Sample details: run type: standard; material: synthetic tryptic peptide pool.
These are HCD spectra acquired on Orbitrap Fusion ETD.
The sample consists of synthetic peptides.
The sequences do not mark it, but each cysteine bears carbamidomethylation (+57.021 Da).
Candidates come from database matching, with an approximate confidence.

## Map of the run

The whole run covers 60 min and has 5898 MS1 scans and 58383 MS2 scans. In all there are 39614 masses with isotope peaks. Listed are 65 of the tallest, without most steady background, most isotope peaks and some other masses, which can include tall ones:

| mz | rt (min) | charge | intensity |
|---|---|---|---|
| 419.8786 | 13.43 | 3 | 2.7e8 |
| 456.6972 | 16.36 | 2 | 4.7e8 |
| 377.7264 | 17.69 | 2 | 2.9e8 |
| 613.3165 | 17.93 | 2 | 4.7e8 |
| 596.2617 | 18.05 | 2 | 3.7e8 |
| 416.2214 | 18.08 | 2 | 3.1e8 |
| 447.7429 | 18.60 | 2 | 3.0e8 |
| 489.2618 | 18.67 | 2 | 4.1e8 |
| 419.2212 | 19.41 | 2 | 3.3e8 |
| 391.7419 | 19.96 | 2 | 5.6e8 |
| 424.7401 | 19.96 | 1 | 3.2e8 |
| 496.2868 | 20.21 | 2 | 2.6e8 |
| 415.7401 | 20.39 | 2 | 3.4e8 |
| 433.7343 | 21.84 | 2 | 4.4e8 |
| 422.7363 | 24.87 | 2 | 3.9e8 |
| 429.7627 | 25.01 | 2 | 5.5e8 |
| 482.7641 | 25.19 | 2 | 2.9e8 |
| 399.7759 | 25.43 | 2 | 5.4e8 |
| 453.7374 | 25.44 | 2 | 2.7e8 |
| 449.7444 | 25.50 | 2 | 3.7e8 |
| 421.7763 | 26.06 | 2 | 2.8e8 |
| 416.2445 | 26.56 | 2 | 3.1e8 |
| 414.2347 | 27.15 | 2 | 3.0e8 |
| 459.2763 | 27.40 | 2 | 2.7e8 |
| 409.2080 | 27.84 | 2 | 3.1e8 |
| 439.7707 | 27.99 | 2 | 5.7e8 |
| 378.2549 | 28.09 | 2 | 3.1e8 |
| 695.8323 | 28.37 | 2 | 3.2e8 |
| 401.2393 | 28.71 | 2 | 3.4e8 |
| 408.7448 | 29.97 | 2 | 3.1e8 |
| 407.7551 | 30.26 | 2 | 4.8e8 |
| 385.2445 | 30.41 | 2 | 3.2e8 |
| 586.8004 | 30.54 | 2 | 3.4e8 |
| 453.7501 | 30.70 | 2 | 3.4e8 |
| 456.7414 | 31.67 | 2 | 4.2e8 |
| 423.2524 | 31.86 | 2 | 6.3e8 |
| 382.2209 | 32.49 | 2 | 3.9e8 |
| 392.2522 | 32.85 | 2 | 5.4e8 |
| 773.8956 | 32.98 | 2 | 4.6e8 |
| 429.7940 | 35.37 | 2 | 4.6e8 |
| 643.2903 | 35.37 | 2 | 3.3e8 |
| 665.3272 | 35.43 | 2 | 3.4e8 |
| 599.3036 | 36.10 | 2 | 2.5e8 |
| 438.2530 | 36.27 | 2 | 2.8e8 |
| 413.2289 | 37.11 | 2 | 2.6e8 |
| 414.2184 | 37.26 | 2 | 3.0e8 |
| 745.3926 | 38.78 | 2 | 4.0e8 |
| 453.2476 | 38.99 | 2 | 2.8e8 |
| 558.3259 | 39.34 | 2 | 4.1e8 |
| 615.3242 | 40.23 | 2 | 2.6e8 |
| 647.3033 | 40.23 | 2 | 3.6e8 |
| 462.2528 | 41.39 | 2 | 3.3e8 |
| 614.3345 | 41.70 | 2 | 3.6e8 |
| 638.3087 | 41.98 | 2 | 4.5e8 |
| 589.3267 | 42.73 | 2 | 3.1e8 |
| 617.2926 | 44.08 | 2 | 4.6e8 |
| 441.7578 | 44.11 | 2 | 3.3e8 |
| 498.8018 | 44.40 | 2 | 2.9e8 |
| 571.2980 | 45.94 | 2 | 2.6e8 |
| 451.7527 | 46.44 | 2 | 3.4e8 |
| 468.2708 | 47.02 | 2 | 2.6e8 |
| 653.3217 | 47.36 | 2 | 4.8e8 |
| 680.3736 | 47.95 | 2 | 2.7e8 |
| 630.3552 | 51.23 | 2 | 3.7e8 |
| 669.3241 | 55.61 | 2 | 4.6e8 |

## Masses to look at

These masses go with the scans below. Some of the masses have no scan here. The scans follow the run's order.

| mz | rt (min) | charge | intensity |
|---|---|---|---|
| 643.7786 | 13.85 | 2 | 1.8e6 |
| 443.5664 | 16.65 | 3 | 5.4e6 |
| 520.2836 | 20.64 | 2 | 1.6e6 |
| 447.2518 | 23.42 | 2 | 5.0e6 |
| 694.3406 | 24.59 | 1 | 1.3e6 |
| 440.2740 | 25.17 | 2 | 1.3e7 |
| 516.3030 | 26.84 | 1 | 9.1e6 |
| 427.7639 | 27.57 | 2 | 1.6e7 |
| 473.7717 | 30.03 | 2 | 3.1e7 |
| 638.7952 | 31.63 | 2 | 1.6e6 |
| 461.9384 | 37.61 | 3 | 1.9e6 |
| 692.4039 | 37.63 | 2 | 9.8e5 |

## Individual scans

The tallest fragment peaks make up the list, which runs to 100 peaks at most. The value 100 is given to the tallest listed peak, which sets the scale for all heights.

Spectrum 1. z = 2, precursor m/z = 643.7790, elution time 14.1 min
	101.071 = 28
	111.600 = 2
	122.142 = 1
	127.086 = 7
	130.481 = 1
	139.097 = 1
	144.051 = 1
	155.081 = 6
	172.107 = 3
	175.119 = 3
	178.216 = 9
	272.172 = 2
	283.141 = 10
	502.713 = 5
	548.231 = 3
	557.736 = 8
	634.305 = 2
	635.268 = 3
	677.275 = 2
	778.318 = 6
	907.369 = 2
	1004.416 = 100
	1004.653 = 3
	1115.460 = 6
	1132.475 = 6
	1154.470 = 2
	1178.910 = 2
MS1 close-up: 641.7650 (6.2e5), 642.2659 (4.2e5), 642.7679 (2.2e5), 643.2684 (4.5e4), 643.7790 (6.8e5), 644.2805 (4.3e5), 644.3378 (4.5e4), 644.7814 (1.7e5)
Annotated peaks: y1 +R 175.119, y4 +EED 548.231, y5 +E 677.275, y6 +T 778.318, y7 +E 907.369, y8 +P 1004.416, y8^2+ 502.713, y9 +Q 1132.475, b2 +GP 155.081, b3 +Q 283.141, y9-17 1115.460, y9-18^2+ 557.736, a2 127.086, p-17^2+ 635.268, imm. Q 101.071
Proposed peptide: GPQPETEEEDR
ID confidence: almost certain, 99%

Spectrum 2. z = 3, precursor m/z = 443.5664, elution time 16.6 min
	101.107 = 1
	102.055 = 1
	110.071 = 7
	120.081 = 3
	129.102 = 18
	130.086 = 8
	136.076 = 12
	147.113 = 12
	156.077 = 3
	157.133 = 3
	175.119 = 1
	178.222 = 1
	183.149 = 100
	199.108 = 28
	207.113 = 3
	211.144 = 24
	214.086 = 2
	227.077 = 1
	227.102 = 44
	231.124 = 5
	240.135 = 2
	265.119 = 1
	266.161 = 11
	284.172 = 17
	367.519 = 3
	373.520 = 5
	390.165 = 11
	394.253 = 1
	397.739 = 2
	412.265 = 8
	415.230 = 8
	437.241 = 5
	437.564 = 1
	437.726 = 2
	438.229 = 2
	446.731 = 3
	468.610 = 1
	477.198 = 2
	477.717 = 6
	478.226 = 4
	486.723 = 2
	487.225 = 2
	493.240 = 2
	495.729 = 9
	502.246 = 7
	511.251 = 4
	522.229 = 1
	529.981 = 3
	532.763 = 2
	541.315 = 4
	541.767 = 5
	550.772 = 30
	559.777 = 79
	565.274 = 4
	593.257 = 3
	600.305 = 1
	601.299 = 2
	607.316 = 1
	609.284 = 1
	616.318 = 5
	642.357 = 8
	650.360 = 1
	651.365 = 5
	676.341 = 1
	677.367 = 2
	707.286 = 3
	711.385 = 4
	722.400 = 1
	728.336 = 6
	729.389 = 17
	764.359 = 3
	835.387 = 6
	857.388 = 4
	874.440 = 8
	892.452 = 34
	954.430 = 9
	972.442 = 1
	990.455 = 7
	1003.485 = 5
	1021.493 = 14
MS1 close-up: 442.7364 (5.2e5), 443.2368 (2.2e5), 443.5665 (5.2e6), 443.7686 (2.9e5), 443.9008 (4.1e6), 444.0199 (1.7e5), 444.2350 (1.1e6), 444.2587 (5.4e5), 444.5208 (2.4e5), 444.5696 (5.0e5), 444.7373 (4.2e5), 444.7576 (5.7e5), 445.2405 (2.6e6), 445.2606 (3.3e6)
Annotated peaks: y1 +K 147.113, y2 +H 284.172, y3 +K 412.265, y4 +E 541.315, y5 +T 642.357, y6 +S 729.389, y7 +Y 892.452, y7^2+ 446.731, y8 +E 1021.493, y8^2+ 511.251, y9^2+ +P 559.777, y9^3+ 373.520, y10^2+ +L 616.318, b2 +PL 211.144, b4 +PE 437.241, b5 +Y 600.305, y1-18 129.102, y1-17 130.086, y2-18 266.161, y3-18 394.253, y6-18 711.385, y7-18 874.440, y7-18^2+ 437.726, y8-18 1003.485, y8-18^2+ 502.246, y9-18^2+ 550.772, y10-18^2+ 607.316, a2 183.149, p-18^3+ 437.564, int PE-28 199.108, int PE 227.102, int PEY 390.165, int PEYS 477.198, int PEYSTE 707.286, imm. K 101.107, imm. E 102.055, imm. H 110.071, imm. Y 136.076, y7-18^2+ iso1 438.229
Proposed peptide: PLPEYSTEKHK
ID confidence: almost certain, 99%

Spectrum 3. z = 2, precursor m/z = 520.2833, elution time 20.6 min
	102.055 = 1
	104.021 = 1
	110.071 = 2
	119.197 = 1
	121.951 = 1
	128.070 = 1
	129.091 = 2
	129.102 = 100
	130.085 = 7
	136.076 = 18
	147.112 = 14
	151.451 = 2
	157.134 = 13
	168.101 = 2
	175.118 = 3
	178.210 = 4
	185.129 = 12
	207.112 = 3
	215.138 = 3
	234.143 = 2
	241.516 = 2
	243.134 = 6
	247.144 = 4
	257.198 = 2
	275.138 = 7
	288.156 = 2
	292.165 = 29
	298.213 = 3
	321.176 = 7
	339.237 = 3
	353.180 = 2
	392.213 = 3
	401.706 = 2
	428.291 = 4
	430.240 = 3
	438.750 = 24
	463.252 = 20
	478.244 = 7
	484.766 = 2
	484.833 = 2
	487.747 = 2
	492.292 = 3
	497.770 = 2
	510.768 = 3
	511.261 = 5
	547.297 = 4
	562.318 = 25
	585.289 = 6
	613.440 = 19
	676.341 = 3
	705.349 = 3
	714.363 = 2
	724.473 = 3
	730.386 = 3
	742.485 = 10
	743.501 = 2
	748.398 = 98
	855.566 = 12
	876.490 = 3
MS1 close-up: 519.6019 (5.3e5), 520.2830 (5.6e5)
Annotated peaks: y1 +K 147.112, y2 +S 234.143, y3 +S 321.176, y4 +A 392.213, y5 +A 463.252, y6 +V 562.318, y7 +W 748.398, y8 +K 876.490, y8^2+ 438.750, b2 +YK 292.165, b3 +W 478.244, y1-18 129.102, y1-17 130.085, y7-18 730.386, y8-17^2+ 430.240, b2-17 275.138, imm. Y 136.076
Proposed peptide: YKWVAASSK
ID confidence: almost certain, 99%

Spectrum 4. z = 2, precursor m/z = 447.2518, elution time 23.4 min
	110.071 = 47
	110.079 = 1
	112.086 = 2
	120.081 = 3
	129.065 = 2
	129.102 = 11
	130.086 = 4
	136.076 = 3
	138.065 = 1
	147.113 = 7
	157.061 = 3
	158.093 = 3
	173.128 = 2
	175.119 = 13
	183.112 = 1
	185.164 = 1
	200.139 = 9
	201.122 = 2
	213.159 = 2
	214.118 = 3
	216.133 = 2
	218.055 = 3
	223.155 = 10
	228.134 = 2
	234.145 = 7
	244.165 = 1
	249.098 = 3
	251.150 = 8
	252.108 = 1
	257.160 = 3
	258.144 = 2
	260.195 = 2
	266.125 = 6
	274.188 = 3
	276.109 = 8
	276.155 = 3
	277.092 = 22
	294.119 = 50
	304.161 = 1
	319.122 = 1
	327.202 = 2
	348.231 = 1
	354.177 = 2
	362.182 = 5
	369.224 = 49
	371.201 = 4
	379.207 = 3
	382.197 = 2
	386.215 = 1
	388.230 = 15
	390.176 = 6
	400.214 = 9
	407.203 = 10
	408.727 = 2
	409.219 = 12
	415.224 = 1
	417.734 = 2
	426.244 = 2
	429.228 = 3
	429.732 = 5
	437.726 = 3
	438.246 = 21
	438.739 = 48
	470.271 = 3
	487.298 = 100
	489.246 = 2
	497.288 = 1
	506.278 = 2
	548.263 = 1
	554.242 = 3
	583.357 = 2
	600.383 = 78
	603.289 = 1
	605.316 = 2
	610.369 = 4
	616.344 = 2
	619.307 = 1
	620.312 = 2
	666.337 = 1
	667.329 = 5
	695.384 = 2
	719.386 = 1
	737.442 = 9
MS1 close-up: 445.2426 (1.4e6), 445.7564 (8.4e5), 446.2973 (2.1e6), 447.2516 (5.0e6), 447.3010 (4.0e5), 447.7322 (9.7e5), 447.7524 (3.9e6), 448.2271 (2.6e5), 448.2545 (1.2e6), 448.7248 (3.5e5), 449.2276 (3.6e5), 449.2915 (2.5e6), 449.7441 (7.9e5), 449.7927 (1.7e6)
Annotated peaks: y1 +R 175.119, y2 +V 274.188, y3 +N 388.230, y4 +V 487.298, y5 +I 600.383, y6 +H 737.442, y6^2+ 369.224, b1 +(ac)-N 157.061, b2 +H 294.119, b3 +I 407.203, b4 +V 506.278, b5 +N 620.312, b6 +V 719.386, y1-17 158.093, y2-17 257.160, y3-17 371.201, y4-17 470.271, y5-17 583.357, b2-18 276.109, b2-17 277.092, b3-17 390.176, b4-17 489.246, b5-17 603.289, a1 129.065, a2 266.125, a3 379.207, p-18^2+ 438.246, p-17^2+ 438.739, int IV-28 185.164, int IV 213.159, int VN 214.118, int HI-28 223.155, int HI 251.150, int IVN 327.202, imm. H 110.071, imm. R-17 112.086
Proposed peptide: (ac)-NHIVNVR
ID confidence: more likely than not, 80%

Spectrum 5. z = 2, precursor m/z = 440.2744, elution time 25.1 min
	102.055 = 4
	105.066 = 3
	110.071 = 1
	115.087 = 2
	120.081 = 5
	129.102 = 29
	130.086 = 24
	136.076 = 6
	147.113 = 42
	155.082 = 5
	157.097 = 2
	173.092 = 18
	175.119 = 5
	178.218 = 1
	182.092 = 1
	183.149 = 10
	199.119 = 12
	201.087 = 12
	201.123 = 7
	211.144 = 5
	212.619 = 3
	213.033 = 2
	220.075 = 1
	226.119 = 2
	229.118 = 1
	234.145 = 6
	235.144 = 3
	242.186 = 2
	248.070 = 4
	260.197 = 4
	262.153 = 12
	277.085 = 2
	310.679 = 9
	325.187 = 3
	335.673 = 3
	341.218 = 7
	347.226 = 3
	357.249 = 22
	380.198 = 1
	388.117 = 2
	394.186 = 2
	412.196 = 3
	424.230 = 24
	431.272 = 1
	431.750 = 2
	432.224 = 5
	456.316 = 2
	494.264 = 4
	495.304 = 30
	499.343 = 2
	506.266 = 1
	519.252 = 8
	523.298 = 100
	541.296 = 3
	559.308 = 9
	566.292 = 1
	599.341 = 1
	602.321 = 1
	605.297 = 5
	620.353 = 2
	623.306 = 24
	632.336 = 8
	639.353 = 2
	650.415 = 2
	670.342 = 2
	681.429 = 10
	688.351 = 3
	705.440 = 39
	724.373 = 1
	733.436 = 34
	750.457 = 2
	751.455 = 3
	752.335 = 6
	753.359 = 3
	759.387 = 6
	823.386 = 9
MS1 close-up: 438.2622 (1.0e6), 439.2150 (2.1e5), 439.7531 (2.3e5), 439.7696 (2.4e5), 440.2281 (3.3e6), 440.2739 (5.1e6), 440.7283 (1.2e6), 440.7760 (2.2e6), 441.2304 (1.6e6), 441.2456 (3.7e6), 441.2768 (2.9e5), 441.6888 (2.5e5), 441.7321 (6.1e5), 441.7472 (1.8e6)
Annotated peaks: y1 +K 147.113, y2 +I 260.197, y3 +P 357.249, y4 +V 456.316, y6 +PQ 681.429, y6^2+ 341.218, b1 +(ac)-R 199.119, b3 +PQ 424.230, b4 +V 523.298, b4^2+ 262.153, b5 +P 620.353, b5^2+ 310.679, b6 +I 733.436, y1-18 129.102, y1-17 130.086, y2-18 242.186, a4 495.304, a6 705.440, p-18^2+ 431.272, int PI-28 183.149, int PI 211.144, int PQ 226.119, int PQV 325.187
Proposed peptide: (ac)-RPQVPIK
ID confidence: highly likely, 85%

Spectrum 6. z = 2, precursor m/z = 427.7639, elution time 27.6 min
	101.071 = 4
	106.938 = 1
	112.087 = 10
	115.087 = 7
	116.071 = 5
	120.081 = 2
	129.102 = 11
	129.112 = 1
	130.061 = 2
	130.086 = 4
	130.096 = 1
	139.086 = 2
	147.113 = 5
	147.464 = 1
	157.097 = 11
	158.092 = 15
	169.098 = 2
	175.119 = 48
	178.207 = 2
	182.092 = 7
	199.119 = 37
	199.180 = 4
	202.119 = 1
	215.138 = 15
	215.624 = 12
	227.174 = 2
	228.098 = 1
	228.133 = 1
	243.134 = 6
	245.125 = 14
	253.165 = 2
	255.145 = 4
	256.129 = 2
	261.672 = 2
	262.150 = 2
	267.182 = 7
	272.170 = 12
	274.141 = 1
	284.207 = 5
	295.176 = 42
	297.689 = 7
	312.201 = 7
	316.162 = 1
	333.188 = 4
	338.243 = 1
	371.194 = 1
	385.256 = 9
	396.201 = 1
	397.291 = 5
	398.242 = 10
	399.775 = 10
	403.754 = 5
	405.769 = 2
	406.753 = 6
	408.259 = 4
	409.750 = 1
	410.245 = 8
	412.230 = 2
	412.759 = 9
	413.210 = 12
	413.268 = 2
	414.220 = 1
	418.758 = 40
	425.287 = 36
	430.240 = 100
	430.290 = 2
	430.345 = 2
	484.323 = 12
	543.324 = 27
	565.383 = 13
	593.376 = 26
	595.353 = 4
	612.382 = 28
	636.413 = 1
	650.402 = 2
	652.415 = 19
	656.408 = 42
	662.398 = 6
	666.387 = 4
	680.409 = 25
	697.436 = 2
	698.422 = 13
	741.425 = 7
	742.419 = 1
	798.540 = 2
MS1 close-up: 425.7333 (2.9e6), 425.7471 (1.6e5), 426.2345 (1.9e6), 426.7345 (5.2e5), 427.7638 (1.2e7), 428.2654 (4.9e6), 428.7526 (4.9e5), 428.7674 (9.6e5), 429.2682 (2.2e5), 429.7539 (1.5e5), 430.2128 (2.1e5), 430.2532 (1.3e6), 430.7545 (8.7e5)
Annotated peaks: y1 +R 175.119, y2 +S 262.150, y3 +A 333.188, y4 +P 430.240, y4^2+ 215.624, y5 +L 543.324, y6 +L 656.408, b1 +(ac)-R 199.119, b2 +L 312.201, b3 +L 425.287, b4^2+ +P 261.672, b5 +A 593.376, b6 +S 680.409, y1-17 158.092, y2-17 245.125, y3-17 316.162, y4-18 412.230, y4-17 413.210, b2-17 295.176, b3-17 408.259, b6-18 662.398, a2 284.207, a3 397.291, a5 565.383, a6 652.415, p-18^2+ 418.758, int PA 169.098, int LL-28 199.180, int LL 227.174, int PAS 256.129, imm. R-17 112.087, imm. R 129.112
Proposed peptide: (ac)-RLLPASR
ID confidence: highly likely, 90%

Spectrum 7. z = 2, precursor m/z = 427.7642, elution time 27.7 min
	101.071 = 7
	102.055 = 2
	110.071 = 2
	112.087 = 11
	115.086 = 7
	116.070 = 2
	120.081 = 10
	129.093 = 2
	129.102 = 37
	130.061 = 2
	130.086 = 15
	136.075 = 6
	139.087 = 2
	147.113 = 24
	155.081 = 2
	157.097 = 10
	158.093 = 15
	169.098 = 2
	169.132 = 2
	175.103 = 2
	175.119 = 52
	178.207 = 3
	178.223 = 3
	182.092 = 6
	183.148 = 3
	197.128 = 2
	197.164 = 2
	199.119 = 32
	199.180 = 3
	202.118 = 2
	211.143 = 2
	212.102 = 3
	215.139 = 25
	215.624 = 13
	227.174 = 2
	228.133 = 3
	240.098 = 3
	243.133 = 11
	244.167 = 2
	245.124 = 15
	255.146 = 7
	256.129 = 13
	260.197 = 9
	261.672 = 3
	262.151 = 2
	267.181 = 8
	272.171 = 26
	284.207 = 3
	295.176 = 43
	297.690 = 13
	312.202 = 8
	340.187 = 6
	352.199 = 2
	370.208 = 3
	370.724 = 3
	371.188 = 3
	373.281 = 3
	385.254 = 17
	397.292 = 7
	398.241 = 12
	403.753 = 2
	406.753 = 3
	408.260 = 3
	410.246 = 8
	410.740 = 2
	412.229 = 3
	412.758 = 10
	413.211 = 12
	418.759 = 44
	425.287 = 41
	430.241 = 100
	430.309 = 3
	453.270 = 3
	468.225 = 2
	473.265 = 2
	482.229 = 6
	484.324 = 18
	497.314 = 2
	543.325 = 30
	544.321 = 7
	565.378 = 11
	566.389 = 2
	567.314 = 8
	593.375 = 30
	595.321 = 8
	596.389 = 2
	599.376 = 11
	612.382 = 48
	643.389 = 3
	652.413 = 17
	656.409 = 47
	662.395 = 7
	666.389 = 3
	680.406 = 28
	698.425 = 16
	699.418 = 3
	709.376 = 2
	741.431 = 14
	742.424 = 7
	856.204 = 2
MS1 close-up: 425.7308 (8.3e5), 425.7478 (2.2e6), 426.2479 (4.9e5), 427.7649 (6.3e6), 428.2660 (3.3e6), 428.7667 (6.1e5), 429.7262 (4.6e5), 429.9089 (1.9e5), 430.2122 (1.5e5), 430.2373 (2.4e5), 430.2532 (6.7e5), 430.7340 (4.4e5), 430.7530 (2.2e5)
The same precursor as scan 6 and at about the same time. Recurring here: scan 6's b5, b6, y1, y2, y4, y4^2+, y5 and y6.
Annotated peaks: y1 +R 175.119, y2 +S 262.151, y4 +PA 430.241, y4^2+ 215.624, y5 +L 543.325, y6 +L 656.409, b1 +(ac)-R 199.119, b2 +L 312.202, b3 +L 425.287, b4^2+ +P 261.672, b5 +A 593.375, b6 +S 680.406, y1-17 158.093, y2-17 245.124, y4-18 412.229, y4-17 413.211, b2-17 295.176, b3-17 408.260, b6-18 662.395, a2 284.207, a3 397.292, a5 565.378, a6 652.413, p-18^2+ 418.759, int PA 169.098, int LP-28 183.148, int LL-28 199.180, int LP 211.143, int LL 227.174, int PAS 256.129, imm. R-17 112.087
Proposed peptide: (ac)-RLLPASR
ID confidence: highly likely, 90%

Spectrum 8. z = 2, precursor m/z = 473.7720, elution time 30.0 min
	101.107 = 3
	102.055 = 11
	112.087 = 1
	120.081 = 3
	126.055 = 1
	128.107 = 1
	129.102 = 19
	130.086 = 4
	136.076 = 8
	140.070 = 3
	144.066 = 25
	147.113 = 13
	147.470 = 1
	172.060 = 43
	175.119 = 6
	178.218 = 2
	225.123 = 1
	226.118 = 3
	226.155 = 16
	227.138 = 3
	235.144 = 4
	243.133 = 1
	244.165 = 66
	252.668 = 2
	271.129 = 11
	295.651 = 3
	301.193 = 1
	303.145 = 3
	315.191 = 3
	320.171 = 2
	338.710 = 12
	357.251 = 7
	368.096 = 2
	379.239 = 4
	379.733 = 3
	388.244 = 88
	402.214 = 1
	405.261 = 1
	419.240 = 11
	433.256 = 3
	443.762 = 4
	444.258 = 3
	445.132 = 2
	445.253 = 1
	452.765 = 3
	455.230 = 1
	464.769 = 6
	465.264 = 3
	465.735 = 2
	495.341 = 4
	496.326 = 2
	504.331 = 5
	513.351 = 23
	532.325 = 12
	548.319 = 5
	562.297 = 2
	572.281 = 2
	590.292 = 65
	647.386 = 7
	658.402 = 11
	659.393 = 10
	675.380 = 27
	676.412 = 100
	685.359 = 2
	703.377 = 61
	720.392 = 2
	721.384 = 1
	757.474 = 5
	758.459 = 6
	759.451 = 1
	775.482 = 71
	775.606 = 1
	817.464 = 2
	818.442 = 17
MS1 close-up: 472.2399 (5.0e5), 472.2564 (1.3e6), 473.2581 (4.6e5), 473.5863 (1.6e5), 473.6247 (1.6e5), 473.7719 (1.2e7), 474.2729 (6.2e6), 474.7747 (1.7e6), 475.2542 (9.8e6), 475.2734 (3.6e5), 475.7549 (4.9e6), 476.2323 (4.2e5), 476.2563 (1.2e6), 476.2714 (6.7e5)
Annotated peaks: y1 +K 147.113, y2 +P 244.165, y3 +I 357.251, y4 +R 513.351, y5 +Y 676.412, y5^2+ 338.710, y6 +V 775.482, y6^2+ 388.244, b1 +(ac)-E 172.060, b2 +V 271.129, b4 +YR 590.292, b4^2+ 295.651, b5 +I 703.377, y1-18 129.102, y1-17 130.086, y2-18 226.155, y2-17 227.138, y4-18 495.341, y4-17 496.326, y5-17 659.393, y6-17 758.459, y6-17^2+ 379.733, b4-18 572.281, b5-18 685.359, a1 144.066, a2 243.133, a4 562.297, a5 675.380, p-18^2+ 464.769, int YR 320.171, int VYR 419.240, int YRI 433.256, int VYRI 532.325, imm. K 101.107, imm. E 102.055, imm. R-17 112.087, imm. Y 136.076
Proposed peptide: (ac)-EVYRIPK
ID confidence: highly likely, 90%

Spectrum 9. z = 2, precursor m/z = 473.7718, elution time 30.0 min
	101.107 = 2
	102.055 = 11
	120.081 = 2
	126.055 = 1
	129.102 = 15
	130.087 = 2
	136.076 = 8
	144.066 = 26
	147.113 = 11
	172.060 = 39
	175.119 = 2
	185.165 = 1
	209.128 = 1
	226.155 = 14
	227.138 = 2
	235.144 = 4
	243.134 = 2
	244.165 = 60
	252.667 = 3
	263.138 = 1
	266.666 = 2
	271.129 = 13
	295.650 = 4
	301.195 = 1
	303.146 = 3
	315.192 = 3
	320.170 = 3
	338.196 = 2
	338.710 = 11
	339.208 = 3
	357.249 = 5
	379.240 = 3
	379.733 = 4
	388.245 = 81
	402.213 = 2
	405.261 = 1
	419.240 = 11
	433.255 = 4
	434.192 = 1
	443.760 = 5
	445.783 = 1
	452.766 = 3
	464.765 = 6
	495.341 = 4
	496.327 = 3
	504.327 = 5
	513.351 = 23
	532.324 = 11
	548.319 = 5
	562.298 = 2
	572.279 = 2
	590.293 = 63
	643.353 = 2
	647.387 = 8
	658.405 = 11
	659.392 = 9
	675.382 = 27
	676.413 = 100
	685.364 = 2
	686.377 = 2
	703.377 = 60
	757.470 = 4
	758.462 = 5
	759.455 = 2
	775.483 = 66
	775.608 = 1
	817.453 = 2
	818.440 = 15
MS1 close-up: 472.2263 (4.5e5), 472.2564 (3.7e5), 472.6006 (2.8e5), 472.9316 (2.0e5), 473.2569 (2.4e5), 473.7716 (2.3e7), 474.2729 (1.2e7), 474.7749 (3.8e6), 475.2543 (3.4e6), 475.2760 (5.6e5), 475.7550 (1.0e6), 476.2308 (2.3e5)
Same precursor as scan 8 and at about the same time. The peaks in common include scan 8's y1, y2, y3, y4, y5, y5^2+, y6 and y6^2+.
Annotated peaks: y1 +K 147.113, y2 +P 244.165, y3 +I 357.249, y4 +R 513.351, y5 +Y 676.413, y5^2+ 338.710, y6 +V 775.483, y6^2+ 388.245, b1 +(ac)-E 172.060, b2 +V 271.129, b3 +Y 434.192, b4 +R 590.293, b4^2+ 295.650, b5 +I 703.377, y1-18 129.102, y1-17 130.087, y2-18 226.155, y2-17 227.138, y4-18 495.341, y4-17 496.327, y5-17 659.392, y6-17 758.462, y6-17^2+ 379.733, b4-18 572.279, b5-18 685.364, a1 144.066, a2 243.134, a4 562.298, a5 675.382, p-18^2+ 464.765, int VY-28 235.144, int VY 263.138, int YR 320.170, int VYR 419.240, int YRI 433.255, int VYRI 532.324, imm. K 101.107, imm. E 102.055, imm. Y 136.076
Proposed peptide: (ac)-EVYRIPK
ID confidence: highly likely, 90%

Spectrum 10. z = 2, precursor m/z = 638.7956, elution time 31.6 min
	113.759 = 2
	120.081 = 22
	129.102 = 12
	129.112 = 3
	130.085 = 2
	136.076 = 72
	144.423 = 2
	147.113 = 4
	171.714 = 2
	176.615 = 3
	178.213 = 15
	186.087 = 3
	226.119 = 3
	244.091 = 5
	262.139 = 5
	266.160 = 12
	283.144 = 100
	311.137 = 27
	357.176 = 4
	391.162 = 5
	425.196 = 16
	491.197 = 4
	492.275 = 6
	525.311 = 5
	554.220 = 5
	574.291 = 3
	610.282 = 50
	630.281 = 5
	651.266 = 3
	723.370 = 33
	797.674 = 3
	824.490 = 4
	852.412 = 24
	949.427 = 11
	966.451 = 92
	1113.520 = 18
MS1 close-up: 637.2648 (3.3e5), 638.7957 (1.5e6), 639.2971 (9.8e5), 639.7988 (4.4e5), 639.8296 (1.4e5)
Annotated peaks: y1 +K 147.113, y2 +D 262.139, y3 +Y 425.196, y5 +GQ 610.282, y6 +I 723.370, y7 +E 852.412, y8 +N 966.451, y9 +F 1113.520, b2 +YF 311.137, b4 +NE 554.220, y1-18 129.102, y1-17 130.085, y8-17 949.427, a2 283.144, p-17^2+ 630.281, int GQ 186.087, int NE 244.091, int NEI 357.176, int FNE 391.162, imm. F 120.081, imm. Y 136.076
Proposed peptide: YFNEIGQYDK
ID confidence: almost certain, 99%

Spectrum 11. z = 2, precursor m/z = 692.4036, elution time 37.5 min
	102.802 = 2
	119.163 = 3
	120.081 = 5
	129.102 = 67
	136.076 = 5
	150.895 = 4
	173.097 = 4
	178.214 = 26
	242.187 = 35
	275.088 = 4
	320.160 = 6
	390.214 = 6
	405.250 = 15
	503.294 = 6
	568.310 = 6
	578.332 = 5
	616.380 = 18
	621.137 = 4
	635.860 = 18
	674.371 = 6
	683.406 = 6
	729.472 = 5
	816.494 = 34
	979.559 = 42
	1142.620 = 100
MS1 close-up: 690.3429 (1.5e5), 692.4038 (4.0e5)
Annotated peaks: y3 +QSR 390.214, y4 +L 503.294, y5 +I 616.380, y7 +SI 816.494, y8 +Y 979.559, y9 +Y 1142.620, y10^2+ +K 635.860, b2 +LK 242.187, b3 +Y 405.250, b4 +Y 568.310, p-18^2+ 683.406, imm. Y 136.076
Proposed peptide: LKYYSIILQSR
ID confidence: almost certain, 99%

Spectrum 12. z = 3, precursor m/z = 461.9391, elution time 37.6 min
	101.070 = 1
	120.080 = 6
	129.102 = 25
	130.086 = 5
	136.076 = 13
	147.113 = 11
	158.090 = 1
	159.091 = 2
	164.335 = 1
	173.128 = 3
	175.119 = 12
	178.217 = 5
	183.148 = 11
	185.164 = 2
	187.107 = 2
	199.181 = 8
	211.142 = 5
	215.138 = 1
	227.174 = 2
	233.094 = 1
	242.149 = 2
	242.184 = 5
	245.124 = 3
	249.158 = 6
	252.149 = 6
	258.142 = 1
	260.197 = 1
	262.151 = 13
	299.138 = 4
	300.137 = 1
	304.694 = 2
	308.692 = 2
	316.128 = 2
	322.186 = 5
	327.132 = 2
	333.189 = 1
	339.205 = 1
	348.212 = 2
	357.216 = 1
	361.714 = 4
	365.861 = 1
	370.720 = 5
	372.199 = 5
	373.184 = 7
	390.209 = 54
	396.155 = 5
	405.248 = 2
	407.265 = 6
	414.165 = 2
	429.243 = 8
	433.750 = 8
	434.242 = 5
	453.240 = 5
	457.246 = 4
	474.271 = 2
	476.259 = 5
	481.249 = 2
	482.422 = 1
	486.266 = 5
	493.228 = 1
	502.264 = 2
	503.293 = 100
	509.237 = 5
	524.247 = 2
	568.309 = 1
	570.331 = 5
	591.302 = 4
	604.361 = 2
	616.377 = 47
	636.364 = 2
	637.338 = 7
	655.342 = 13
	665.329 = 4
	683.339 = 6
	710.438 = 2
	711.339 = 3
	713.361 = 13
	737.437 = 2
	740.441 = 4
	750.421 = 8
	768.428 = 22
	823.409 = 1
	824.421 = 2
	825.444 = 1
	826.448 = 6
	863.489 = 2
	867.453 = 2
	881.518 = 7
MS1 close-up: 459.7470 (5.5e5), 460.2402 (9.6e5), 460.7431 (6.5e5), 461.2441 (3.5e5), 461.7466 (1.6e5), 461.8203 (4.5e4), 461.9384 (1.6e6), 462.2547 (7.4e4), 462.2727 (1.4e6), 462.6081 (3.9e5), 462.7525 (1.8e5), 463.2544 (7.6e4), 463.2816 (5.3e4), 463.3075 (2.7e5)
Same neutral mass as scan 11, in a different charge state and at about the same time. The peaks in common include that scan's b2, b3, b4, y3, y4 and y5.
Annotated peaks: y1 +R 175.119, y2 +S 262.151, y3 +Q 390.209, y4 +L 503.293, y4^2+ 252.149, y5 +I 616.377, y5^2+ 308.692, b2 +LK 242.184, b3 +Y 405.248, b4 +Y 568.309, b5 +S 655.342, b6 +I 768.428, b7 +I 881.518, y1-17 158.090, y2-17 245.124, y3-18 372.199, y3-17 373.184, y4-17 486.266, b5-18 637.338, b6-18 750.421, int II-28 199.181, int II 227.174, int LQ 242.149, int YY-28 299.138, int YY 327.132, int YYS-18 396.155, int YYS 414.165, imm. Q 101.070, imm. Y 136.076
Proposed peptide: LKYYSIILQSR
ID confidence: almost certain, 98%

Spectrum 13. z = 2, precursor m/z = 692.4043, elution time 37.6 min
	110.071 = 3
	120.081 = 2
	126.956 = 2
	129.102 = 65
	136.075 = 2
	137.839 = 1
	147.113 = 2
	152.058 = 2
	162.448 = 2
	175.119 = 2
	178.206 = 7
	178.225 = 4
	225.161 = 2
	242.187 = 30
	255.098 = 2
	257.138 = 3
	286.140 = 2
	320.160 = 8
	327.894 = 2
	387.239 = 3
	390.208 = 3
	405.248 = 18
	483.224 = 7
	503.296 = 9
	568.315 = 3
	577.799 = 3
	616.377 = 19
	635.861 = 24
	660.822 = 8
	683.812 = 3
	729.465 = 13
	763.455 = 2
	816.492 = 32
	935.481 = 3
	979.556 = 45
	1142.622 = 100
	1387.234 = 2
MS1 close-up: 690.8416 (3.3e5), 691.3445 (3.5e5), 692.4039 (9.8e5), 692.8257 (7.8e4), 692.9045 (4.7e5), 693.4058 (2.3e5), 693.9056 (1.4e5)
Same precursor as scan 11 and at about the same time. Recurring here: scan 11's b4, y3, y4, y5, y7, y8, y9 and y10^2+.
Annotated peaks: y1 +R 175.119, y3 +QS 390.208, y4 +L 503.296, y5 +I 616.377, y6 +I 729.465, y7 +S 816.492, y8 +Y 979.556, y9 +Y 1142.622, y10^2+ +K 635.861, b2 +LK 242.187, b3 +Y 405.248, b4 +Y 568.315, b2-17 225.161, b3-18 387.239, imm. Y 136.075
Proposed peptide: LKYYSIILQSR
ID confidence: almost certain, 99%

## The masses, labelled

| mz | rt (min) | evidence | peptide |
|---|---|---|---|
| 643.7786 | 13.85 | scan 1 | GPQPETEEEDR |
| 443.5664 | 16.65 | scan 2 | PLPEYSTEKHK |
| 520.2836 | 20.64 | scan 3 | YKWVAASSK |
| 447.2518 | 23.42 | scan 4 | (ac)-NHIVNVR (uncertain) |
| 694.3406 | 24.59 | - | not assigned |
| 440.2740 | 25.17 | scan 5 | (ac)-RPQVPIK |
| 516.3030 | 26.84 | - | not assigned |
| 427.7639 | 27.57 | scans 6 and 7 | (ac)-RLLPASR |
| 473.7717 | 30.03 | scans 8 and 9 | (ac)-EVYRIPK |
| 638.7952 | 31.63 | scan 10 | YFNEIGQYDK |
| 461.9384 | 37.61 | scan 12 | LKYYSIILQSR |
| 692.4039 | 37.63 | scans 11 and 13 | LKYYSIILQSR |